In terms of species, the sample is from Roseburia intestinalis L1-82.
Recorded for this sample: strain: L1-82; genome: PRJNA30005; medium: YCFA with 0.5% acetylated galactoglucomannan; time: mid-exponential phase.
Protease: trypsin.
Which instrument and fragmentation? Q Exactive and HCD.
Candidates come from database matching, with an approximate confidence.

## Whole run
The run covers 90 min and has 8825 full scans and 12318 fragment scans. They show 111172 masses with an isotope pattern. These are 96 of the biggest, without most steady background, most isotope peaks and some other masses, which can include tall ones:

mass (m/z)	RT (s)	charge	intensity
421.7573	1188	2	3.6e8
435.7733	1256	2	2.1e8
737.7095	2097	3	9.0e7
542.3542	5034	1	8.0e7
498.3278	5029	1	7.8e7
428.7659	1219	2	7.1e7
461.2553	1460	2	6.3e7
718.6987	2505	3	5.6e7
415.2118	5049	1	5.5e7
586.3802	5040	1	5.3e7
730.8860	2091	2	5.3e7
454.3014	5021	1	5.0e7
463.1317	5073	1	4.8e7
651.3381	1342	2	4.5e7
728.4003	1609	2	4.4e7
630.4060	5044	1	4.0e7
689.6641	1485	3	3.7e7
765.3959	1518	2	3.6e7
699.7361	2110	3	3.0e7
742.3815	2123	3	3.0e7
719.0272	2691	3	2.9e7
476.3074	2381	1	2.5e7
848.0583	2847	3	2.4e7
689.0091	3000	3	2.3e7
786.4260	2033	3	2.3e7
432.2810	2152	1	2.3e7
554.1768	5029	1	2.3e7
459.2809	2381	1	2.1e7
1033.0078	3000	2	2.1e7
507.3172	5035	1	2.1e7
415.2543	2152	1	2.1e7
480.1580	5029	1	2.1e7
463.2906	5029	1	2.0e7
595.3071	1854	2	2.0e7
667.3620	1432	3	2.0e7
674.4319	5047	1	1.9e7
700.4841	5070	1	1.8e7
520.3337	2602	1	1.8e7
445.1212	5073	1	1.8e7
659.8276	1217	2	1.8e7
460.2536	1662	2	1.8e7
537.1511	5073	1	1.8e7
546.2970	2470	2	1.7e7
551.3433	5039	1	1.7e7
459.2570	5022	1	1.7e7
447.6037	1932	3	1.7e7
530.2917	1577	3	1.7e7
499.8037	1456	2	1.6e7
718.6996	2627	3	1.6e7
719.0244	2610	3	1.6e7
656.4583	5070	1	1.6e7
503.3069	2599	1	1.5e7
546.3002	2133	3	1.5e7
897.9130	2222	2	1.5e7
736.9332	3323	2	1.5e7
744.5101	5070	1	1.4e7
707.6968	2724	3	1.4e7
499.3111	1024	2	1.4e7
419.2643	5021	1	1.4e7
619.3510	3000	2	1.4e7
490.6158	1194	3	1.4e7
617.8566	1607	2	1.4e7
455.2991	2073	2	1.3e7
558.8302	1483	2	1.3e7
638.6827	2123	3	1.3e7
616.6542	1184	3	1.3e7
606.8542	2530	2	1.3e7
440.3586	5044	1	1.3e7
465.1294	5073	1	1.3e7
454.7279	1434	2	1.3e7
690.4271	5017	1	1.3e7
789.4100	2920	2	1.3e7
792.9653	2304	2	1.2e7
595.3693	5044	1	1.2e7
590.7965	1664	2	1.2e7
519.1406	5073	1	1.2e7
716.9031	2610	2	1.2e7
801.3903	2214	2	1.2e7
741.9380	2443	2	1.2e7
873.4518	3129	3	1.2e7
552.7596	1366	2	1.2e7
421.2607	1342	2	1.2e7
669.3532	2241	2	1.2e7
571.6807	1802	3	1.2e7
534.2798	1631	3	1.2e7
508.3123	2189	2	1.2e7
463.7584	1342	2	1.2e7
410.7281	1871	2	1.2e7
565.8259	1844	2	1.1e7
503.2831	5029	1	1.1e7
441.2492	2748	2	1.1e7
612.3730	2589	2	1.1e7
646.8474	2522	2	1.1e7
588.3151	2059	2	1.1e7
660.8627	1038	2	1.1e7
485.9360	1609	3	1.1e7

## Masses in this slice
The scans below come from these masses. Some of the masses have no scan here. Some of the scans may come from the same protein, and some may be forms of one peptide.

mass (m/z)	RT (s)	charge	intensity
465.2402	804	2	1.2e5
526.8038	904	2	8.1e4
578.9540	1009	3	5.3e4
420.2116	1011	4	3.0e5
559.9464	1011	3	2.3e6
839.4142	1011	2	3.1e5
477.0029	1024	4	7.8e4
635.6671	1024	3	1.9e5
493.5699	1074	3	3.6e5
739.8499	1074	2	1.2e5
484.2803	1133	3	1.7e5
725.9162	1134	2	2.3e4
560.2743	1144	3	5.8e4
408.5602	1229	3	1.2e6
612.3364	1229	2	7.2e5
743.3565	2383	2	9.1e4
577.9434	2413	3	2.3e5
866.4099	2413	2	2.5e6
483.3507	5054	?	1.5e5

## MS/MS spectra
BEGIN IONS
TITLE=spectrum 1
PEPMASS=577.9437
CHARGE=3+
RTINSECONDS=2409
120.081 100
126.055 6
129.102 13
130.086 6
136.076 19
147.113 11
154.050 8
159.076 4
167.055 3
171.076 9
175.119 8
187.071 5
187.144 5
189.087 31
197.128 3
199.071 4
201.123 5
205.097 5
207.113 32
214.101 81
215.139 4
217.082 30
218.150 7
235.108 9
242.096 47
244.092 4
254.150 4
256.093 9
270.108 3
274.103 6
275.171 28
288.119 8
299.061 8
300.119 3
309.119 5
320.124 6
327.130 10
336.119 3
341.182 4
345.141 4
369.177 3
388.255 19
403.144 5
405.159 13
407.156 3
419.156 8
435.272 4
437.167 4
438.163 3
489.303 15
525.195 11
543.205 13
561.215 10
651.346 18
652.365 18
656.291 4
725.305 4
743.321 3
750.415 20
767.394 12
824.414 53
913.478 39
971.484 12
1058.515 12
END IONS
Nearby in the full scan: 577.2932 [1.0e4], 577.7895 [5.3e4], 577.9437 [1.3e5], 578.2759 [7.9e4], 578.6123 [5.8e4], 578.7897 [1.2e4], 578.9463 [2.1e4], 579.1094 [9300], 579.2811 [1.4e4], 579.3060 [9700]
Annotated peaks:
y1 147.113
y2 218.150
y3 275.171
y4 388.255
y5 489.303
y6 652.365
y7 767.394
y8 824.414
y9 971.484
y10 1058.515
b2 217.082
b3 288.119
b4 403.144
b6 561.215
y1-H2O 129.102
y1-NH3 130.086
y2-NH3 201.123
b2-H2O 199.071
b3-H2O 270.108
b6-H2O 543.205
b7-H2O 656.291
b8-H2O 743.321
a2 189.087
int. GT 159.076
int. AD 187.071
int. TI-CO 187.144
int. TI-H2O 197.128
int. FG 205.097
int. SF-CO 207.113
int. TI 215.139
int. SF 235.108
int. ADG 244.092
int. DGT-H2O 256.093
int. DGT 274.103
int. FGD 320.124
int. GDY 336.119
int. ADGT 345.141
int. SFGD 407.156
int. GDYT 437.167
imm. F 120.081
imm. Y 136.076
Putative peptide: SEADGTISFGDYTLGAK
Estimated confidence: 99%

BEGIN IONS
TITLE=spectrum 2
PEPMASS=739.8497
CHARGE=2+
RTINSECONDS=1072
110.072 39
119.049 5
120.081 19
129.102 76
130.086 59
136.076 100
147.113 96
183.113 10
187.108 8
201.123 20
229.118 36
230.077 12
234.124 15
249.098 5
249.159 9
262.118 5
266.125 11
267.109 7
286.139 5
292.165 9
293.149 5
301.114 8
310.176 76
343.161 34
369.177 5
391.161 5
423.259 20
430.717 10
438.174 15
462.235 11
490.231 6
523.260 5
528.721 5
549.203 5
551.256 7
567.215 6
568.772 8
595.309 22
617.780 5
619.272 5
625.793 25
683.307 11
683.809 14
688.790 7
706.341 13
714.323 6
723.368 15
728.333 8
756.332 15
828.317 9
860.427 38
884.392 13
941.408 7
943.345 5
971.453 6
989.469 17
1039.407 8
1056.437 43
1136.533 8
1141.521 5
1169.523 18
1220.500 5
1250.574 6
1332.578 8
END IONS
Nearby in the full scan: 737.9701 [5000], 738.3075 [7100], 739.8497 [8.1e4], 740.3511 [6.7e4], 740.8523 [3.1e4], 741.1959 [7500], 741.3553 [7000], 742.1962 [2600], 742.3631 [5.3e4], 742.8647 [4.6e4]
Annotated peaks:
y1 147.113
y2 310.176
y3 423.259
y5 595.309
y6 723.368
y7 860.427
y7++ 430.717
y8 989.469
y9 1136.533
y9++ 568.772
y10 1250.574
y10++ 625.793
y11++ 683.307
b2 229.118
b3 343.161
b4 490.231
b5 619.272
b6 756.332
b7 884.392
b8 941.408
b9 1056.437
b9++ 528.721
b10 1169.523
b11 1332.578
y1-H2O 129.102
y1-NH3 130.086
y2-H2O 292.165
y2-NH3 293.149
y6-NH3 706.341
y8-H2O 971.453
b9-NH3 1039.407
a2 201.123
a4 462.235
a6 728.333
a10 1141.521
int. DN 230.077
int. NF-CO 234.124
int. EH-H2O 249.098
int. NF 262.118
int. HQ 266.125
int. EH 267.109
int. GDI 286.139
int. QGD 301.114
int. NFE 391.161
int. HQGD 438.174
imm. H 110.072
imm. F 120.081
imm. Y 136.076
y11++ 13C 683.809
Putative peptide: LDNFEHQGDIYK
Estimated confidence: 99%

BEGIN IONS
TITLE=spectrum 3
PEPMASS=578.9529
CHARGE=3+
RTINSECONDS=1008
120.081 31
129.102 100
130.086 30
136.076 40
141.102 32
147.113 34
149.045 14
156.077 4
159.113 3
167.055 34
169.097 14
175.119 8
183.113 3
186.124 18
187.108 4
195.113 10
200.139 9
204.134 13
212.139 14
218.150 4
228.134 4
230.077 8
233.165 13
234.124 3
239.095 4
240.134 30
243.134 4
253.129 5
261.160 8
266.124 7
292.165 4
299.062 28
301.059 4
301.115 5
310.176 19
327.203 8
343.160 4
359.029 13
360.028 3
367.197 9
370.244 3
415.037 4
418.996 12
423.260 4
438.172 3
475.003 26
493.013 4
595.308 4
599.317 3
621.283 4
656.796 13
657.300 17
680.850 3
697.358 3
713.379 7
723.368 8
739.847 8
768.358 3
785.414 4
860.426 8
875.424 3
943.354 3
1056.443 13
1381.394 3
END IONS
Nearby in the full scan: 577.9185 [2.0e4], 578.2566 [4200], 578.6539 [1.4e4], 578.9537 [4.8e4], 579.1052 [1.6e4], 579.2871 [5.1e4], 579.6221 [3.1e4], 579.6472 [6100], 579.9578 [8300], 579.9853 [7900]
Annotated peaks:
y1 147.113
y2 310.176
y3 423.260
y5 595.308
y6 723.368
y7 860.426
y12++ 739.847
b3 370.244
b5 599.317
b7 875.424
b11++ 656.796
y1-H2O 129.102
y1-NH3 130.086
y2-H2O 292.165
b2-NH3 240.134
b2-H2O++ 120.081
int. QGD 301.115
int. LDN 343.160
int. HQGD 438.172
imm. Y 136.076
b11++ 13C 657.300
Putative peptide: (cam)-AKLDNFEHQGDIYK
Estimated confidence: 35%
Other candidates: AK(cam)LDNFEHQGDIYK (20%)
These differ only in where the modification sits.

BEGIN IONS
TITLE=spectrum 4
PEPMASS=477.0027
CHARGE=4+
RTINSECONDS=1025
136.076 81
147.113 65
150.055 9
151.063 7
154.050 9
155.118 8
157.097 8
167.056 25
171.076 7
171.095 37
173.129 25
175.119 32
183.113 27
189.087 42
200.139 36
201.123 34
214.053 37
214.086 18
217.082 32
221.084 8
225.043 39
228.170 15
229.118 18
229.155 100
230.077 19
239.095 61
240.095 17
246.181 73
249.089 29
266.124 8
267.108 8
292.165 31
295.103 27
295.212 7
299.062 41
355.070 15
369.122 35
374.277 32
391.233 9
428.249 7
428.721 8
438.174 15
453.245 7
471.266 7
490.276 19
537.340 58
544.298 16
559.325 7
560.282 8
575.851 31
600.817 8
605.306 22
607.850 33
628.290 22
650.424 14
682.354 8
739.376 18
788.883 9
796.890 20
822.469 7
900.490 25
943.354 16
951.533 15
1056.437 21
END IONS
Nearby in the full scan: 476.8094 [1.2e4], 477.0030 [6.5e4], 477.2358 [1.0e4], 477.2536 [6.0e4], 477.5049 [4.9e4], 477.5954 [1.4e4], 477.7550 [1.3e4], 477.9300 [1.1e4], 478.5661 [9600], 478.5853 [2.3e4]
Annotated peaks:
y1 147.113
y2 246.181
y3 374.277
y4 537.340
y5 650.424
y7 822.469
y9++ 544.298
y11++ 682.354
y12++ 739.376
y13++ 796.890
b2 200.139
b4 428.249
b11++ 628.290
y2-H2O 228.170
y2-NH3 229.155
b2-NH3 183.113
b3-H2O 295.212
int. YKV 391.233
int. HQGD 438.174
imm. Y 136.076
Putative peptide: AKLDNFEHQGDIYKVK
Estimated confidence: 99%

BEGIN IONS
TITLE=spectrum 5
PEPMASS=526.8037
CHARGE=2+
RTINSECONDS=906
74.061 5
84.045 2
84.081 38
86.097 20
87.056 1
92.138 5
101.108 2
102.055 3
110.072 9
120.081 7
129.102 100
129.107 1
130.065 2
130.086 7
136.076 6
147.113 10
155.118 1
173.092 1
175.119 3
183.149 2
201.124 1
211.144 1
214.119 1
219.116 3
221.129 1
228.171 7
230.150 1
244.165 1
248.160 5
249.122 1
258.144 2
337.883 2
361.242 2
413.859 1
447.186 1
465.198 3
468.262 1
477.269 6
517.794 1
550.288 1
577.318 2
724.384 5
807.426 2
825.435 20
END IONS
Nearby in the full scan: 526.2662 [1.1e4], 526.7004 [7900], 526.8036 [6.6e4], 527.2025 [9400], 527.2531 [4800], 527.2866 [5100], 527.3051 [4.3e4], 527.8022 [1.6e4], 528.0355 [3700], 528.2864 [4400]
Annotated peaks:
y1 147.113
y2 248.160
y3 361.242
y5 577.318
y6 724.384
y7 825.435
y8++ 477.269
b2 228.171
y1-H2O 129.102
y1-NH3 130.086
y2-H2O 230.150
y7-H2O 807.426
y8-H2O++ 468.262
b2-NH3 211.144
parent-H2O++ 517.794
int. TFSE 465.198
imm. T 74.061
imm. E-H2O 84.045
imm. K-NH3 84.081
imm. L/I 86.097
imm. K 101.108
imm. E 102.055
imm. F 120.081
Putative peptide: VKTFSEITK
Estimated confidence: 99%

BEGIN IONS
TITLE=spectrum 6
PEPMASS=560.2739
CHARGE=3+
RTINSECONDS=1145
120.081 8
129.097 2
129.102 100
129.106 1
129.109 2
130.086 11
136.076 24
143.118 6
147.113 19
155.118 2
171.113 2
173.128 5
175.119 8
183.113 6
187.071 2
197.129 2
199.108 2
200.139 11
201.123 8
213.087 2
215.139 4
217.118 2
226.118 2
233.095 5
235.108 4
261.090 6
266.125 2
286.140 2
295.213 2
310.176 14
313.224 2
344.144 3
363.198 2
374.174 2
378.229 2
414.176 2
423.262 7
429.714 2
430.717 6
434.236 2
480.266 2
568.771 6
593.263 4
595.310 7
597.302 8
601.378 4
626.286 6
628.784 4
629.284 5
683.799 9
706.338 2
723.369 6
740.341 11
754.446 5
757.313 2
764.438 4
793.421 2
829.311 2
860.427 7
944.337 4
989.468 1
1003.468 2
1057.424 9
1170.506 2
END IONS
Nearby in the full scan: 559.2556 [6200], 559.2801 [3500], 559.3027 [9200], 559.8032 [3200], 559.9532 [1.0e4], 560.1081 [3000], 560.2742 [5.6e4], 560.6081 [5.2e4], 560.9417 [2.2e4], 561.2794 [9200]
Relative to scan 2, this peptide measures about 200.12 Da heavier. Recurring here: that scan's y2, y3, y5, y6, y7, y7++, y8 and y9++. Shifted by that mass, divided by the ion's charge: scan 2's b9++ to 628.784 (b11++ here).
Annotated peaks:
y1 147.113
y2 310.176
y3 423.262
y5 595.310
y6 723.369
y7 860.427
y7++ 430.717
y8 989.468
y9++ 568.771
y10++ 626.286
y11++ 683.799
y12++ 740.341
b2 200.139
b3 313.224
b11++ 628.784
y1-H2O 129.102
y1-NH3 130.086
y6-NH3 706.338
b2-NH3 183.113
b3-H2O 295.213
int. HQ 266.125
int. GDI 286.140
int. LDN(deam) 344.144
int. FEH 414.176
imm. F 120.081
imm. Y 136.076
b11++ 13C 629.284
Putative peptide: AKLDN(deam)FEHQGDIYK
Estimated confidence: 99%

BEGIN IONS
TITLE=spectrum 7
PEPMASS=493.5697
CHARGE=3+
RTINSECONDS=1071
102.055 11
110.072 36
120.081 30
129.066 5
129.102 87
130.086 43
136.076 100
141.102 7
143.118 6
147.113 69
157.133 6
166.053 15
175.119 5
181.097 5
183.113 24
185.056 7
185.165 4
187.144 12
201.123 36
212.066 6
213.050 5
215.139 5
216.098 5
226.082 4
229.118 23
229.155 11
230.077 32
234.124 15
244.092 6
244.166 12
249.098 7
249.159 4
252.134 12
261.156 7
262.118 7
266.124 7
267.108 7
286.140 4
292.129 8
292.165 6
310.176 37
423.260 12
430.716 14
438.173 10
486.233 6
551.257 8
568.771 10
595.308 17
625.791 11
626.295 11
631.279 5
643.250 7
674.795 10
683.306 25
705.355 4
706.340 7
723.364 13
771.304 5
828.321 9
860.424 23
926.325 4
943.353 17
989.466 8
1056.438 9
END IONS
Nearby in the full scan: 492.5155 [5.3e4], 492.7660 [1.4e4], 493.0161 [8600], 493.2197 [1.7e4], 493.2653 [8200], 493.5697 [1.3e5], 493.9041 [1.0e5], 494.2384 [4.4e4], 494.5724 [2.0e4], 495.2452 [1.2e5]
The same neutral mass as scan 2, at another charge and at about the same time. The peaks in common include scan 2's y5, y6, y7, y7++, y8, y9++, y10++ and y11++.
Annotated peaks:
y1 147.113
y2 310.176
y3 423.260
y5 595.308
y6 723.364
y7 860.424
y7++ 430.716
y8 989.466
y9++ 568.771
y10++ 625.791
y11++ 683.306
b2 229.118
b9 1056.438
y1-H2O 129.102
y1-NH3 130.086
y2-H2O 292.165
y6-H2O 705.355
y6-NH3 706.340
y8-H2O++ 486.233
y11-NH3++ 674.795
a2 201.123
int. DN 230.077
int. NF-CO 234.124
int. EH-H2O 249.098
int. NF 262.118
int. HQ 266.124
int. EH 267.108
int. GDI 286.140
int. HQGD 438.173
imm. E 102.055
imm. H 110.072
imm. F 120.081
imm. Y 136.076
y10++ 13C 626.295
Putative peptide: LDNFEHQGDIYK
Estimated confidence: 99%

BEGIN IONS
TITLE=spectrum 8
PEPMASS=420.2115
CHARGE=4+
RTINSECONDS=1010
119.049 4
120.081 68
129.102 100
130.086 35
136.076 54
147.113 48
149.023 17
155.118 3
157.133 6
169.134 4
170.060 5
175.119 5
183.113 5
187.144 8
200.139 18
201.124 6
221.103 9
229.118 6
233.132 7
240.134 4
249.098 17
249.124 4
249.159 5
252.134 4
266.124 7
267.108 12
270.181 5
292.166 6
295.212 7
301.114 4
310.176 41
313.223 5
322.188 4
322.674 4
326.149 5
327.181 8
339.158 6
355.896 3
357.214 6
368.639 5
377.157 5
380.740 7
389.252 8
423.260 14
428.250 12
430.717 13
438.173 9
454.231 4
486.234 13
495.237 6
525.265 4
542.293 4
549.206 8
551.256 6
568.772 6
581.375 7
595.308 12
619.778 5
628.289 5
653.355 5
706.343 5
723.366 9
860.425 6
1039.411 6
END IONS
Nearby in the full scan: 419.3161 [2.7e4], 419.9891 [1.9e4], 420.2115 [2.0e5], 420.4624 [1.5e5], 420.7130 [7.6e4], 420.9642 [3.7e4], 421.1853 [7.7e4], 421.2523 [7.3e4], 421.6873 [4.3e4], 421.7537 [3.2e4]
Relative to scan 6, this peptide measures about 0.98 Da lighter. The peaks in common include that scan's y1, y2, y3, y5, y6, y7, y7++ and y9++. Shifted by that mass, divided by the ion's charge: scan 6's b11++ to 628.289.
Annotated peaks:
y1 147.113
y2 310.176
y3 423.260
y5 595.308
y6 723.366
y7 860.425
y7++ 430.717
y8++ 495.237
y9++ 568.772
b2 200.139
b3 313.223
b4 428.250
b5 542.293
b11++ 628.289
y1-H2O 129.102
y1-NH3 130.086
y2-H2O 292.166
y6-NH3 706.343
y8-H2O++ 486.234
b2-NH3 183.113
b3-H2O 295.212
b5-NH3 525.265
b11-NH3++ 619.778
int. LD-CO 201.124
int. LD 229.118
int. EH-H2O 249.098
int. HQ 266.124
int. EH 267.108
int. QGD 301.114
int. KLD 357.214
int. HQGD 438.173
imm. F 120.081
imm. Y 136.076
Putative peptide: AKLDNFEHQGDIYK
Estimated confidence: 99%

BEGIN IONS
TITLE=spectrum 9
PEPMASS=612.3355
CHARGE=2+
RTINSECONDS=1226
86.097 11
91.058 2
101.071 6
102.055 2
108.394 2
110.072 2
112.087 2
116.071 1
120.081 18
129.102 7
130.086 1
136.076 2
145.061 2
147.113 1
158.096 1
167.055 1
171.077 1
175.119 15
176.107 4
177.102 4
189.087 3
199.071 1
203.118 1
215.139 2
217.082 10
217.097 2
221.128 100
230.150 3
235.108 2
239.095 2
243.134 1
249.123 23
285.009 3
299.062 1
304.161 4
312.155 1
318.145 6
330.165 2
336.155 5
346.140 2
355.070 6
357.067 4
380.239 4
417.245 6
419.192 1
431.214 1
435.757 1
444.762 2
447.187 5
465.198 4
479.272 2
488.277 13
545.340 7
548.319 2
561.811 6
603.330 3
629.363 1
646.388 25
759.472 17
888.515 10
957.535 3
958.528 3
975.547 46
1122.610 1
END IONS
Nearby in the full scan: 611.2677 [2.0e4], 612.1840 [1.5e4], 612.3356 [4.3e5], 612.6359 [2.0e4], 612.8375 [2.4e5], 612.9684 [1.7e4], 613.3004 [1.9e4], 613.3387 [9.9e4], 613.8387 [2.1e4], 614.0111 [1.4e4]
Annotated peaks:
y1 175.119
y2 304.161
y3 417.245
y4 545.340
y5 646.388
y6 759.472
y6++ 380.239
y7 888.515
y7++ 444.762
y8 975.547
y8++ 488.277
y9 1122.610
y9++ 561.811
b2 249.123
b3 336.155
b4 465.198
y5-NH3 629.363
y7-H2O++ 435.757
y8-H2O 957.535
y8-NH3 958.528
y8-H2O++ 479.272
b3-H2O 318.145
b4-H2O 447.187
a2 221.128
parent-H2O++ 603.330
int. SE-CO 189.087
int. SE-H2O 199.071
int. IT 215.139
int. SE 217.082
int. FS-H2O 217.097
int. TK 230.150
int. FS 235.108
int. EI 243.134
int. SEI-H2O 312.155
int. SEI 330.165
int. SEIT 431.214
imm. L/I 86.097
imm. E 102.055
imm. R-NH3 112.087
imm. F 120.081
Putative peptide: TFSEITKLER
Estimated confidence: 99%

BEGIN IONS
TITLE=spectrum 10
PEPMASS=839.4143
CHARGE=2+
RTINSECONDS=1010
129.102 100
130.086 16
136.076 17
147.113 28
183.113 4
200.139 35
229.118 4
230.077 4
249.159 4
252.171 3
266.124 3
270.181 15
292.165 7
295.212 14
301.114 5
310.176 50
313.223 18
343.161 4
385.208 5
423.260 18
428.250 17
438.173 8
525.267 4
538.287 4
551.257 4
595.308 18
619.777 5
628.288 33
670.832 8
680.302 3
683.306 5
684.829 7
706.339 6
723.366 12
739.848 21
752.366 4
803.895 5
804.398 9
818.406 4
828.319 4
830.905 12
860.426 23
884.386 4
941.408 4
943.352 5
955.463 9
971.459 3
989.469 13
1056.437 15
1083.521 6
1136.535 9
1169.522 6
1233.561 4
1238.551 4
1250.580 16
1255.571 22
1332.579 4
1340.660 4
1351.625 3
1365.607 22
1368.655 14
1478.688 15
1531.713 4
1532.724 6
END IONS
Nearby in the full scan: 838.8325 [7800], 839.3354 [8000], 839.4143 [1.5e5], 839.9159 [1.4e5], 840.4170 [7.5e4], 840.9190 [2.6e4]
Same neutral mass as scan 8, in a different charge state and at about the same time. The peaks in common include scan 8's b4, b11++, y1, y2, y3, y5, y6 and y7.
Annotated peaks:
y1 147.113
y2 310.176
y3 423.260
y4 538.287
y5 595.308
y6 723.366
y7 860.426
y8 989.469
y9 1136.535
y10 1250.580
y11 1365.607
y11++ 683.306
y12 1478.688
y12++ 739.848
y13++ 803.895
b2 200.139
b3 313.223
b4 428.250
b7 818.406
b8 955.463
b9 1083.521
b11 1255.571
b11++ 628.288
b12 1368.655
b12++ 684.829
b13 1531.713
y1-H2O 129.102
y1-NH3 130.086
y2-H2O 292.165
y6-NH3 706.339
y8-H2O 971.459
y10-NH3 1233.561
b2-NH3 183.113
b3-H2O 295.212
b5-NH3 525.267
b11-NH3 1238.551
b11-NH3++ 619.777
b12-NH3 1351.625
a12 1340.660
parent-NH3++ 830.905
int. LD 229.118
int. DN 230.077
int. HQ 266.124
int. QGD 301.114
int. LDN 343.161
int. HQGD 438.173
imm. Y 136.076
y13++ 13C 804.398
b13 13C 1532.724
Putative peptide: AKLDNFEHQGDIYK
Estimated confidence: 99%

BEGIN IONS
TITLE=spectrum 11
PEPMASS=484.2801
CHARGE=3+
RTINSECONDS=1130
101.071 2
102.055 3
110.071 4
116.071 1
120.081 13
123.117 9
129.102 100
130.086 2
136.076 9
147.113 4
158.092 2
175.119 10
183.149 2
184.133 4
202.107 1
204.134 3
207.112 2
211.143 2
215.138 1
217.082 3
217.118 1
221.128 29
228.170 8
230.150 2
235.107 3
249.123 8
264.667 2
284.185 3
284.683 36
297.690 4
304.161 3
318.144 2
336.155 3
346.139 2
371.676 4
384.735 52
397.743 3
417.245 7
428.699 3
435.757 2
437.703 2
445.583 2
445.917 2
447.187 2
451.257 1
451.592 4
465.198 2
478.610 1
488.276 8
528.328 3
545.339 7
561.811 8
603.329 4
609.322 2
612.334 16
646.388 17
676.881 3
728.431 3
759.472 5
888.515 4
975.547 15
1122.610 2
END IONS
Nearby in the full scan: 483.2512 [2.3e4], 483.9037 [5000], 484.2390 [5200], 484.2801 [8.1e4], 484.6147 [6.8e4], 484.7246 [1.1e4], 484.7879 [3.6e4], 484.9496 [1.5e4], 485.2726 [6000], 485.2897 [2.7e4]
Against scan 9, this peptide measures about 227.16 Da heavier. The peaks in common include scan 9's y4, y5, y6, y7, y8, y8++, y9 and y9++.
Annotated peaks:
y1 175.119
y2 304.161
y3 417.245
y4 545.339
y5 646.388
y6 759.472
y7 888.515
y8 975.547
y8++ 488.276
y9 1122.610
y9++ 561.811
y10++ 612.334
y11+++ 451.257
b2 228.170
y1-NH3 158.092
y7-H2O++ 435.757
y10-H2O++ 603.329
b2-NH3 211.143
int. TFS-H2O 318.144
int. TFS 336.155
int. TFSE 465.198
imm. E 102.055
imm. F 120.081
Putative peptide: VKTFSEITKLER
Estimated confidence: 99%

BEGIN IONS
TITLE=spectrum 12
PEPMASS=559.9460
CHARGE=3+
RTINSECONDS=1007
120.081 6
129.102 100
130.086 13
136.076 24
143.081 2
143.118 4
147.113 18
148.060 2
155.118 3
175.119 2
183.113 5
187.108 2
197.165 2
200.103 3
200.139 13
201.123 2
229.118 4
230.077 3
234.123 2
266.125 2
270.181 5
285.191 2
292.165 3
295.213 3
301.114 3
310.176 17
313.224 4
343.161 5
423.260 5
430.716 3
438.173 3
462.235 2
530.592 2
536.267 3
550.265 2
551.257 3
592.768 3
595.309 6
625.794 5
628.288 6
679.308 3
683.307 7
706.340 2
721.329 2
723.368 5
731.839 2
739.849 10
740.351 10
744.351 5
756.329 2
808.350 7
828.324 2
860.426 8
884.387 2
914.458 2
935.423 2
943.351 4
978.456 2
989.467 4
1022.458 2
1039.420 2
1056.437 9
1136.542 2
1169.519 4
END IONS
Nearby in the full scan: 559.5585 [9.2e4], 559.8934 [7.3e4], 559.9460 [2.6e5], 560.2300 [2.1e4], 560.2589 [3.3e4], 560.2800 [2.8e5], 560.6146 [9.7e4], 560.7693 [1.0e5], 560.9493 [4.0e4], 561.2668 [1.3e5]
Same neutral mass as scan 8, at another charge and at about the same time. The peaks in common include scan 8's b11++, y1, y2, y3, y5, y6, y7 and y7++.
Annotated peaks:
y1 147.113
y2 310.176
y3 423.260
y5 595.309
y6 723.368
y7 860.426
y7++ 430.716
y8 989.467
y9 1136.542
y10++ 625.794
y11++ 683.307
y12++ 739.849
y13+++ 536.267
b2 200.139
b3 313.224
b11++ 628.288
y1-H2O 129.102
y1-NH3 130.086
y2-H2O 292.165
y6-NH3 706.340
b2-NH3 183.113
b3-H2O 295.213
int. LD-CO 201.123
int. LD 229.118
int. DN 230.077
int. HQ 266.125
int. QGD 301.114
int. LDN 343.161
int. HQGD 438.173
imm. F 120.081
imm. Y 136.076
y12++ 13C 740.351
Putative peptide: AKLDNFEHQGDIYK
Estimated confidence: 99%
Likely co-fragmented peptide: AAGIEEDM(ox)IR [z=2] - b2 143.081, y1 175.119, b3 200.103, y4 550.265, y5 679.308, y6 808.350, y8 978.456

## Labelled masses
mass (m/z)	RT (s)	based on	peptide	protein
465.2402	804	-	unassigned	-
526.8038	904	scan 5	VKTFSEITK	Endosialidase (C7G8T3)
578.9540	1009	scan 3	(cam)-AKLDNFEHQGDIYK (only a guess)	Endosialidase (C7G8T3), if the peptide is right
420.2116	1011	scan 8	AKLDNFEHQGDIYK	Endosialidase (C7G8T3)
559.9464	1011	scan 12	AKLDNFEHQGDIYK	Endosialidase (C7G8T3)
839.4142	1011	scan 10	AKLDNFEHQGDIYK	Endosialidase (C7G8T3)
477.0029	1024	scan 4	AKLDNFEHQGDIYKVK	Endosialidase (C7G8T3)
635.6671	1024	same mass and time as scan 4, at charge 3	AKLDNFEHQGDIYKVK	Endosialidase (C7G8T3)
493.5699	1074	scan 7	LDNFEHQGDIYK	Endosialidase (C7G8T3)
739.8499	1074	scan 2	LDNFEHQGDIYK	Endosialidase (C7G8T3)
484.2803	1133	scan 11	VKTFSEITKLER	Endosialidase (C7G8T3)
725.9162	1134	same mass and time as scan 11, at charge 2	VKTFSEITKLER	Endosialidase (C7G8T3)
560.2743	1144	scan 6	AKLDN(deam)FEHQGDIYK	Endosialidase (C7G8T3)
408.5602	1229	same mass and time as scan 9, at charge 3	TFSEITKLER	Endosialidase (C7G8T3)
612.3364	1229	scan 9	TFSEITKLER	Endosialidase (C7G8T3)
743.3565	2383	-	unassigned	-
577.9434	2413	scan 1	SEADGTISFGDYTLGAK	Endosialidase (C7G8T3)
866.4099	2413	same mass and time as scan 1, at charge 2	SEADGTISFGDYTLGAK	Endosialidase (C7G8T3)
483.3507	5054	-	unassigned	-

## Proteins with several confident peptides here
- Scans 1, 2, 4, 5, 6, 7, 8, 9, 10, 11 and 12: 7 peptides of Endosialidase (ROSINTL182_06309, C7G8T3). These scans cover residues 35-77 of its 161 residues. Scan 3 may belong here too.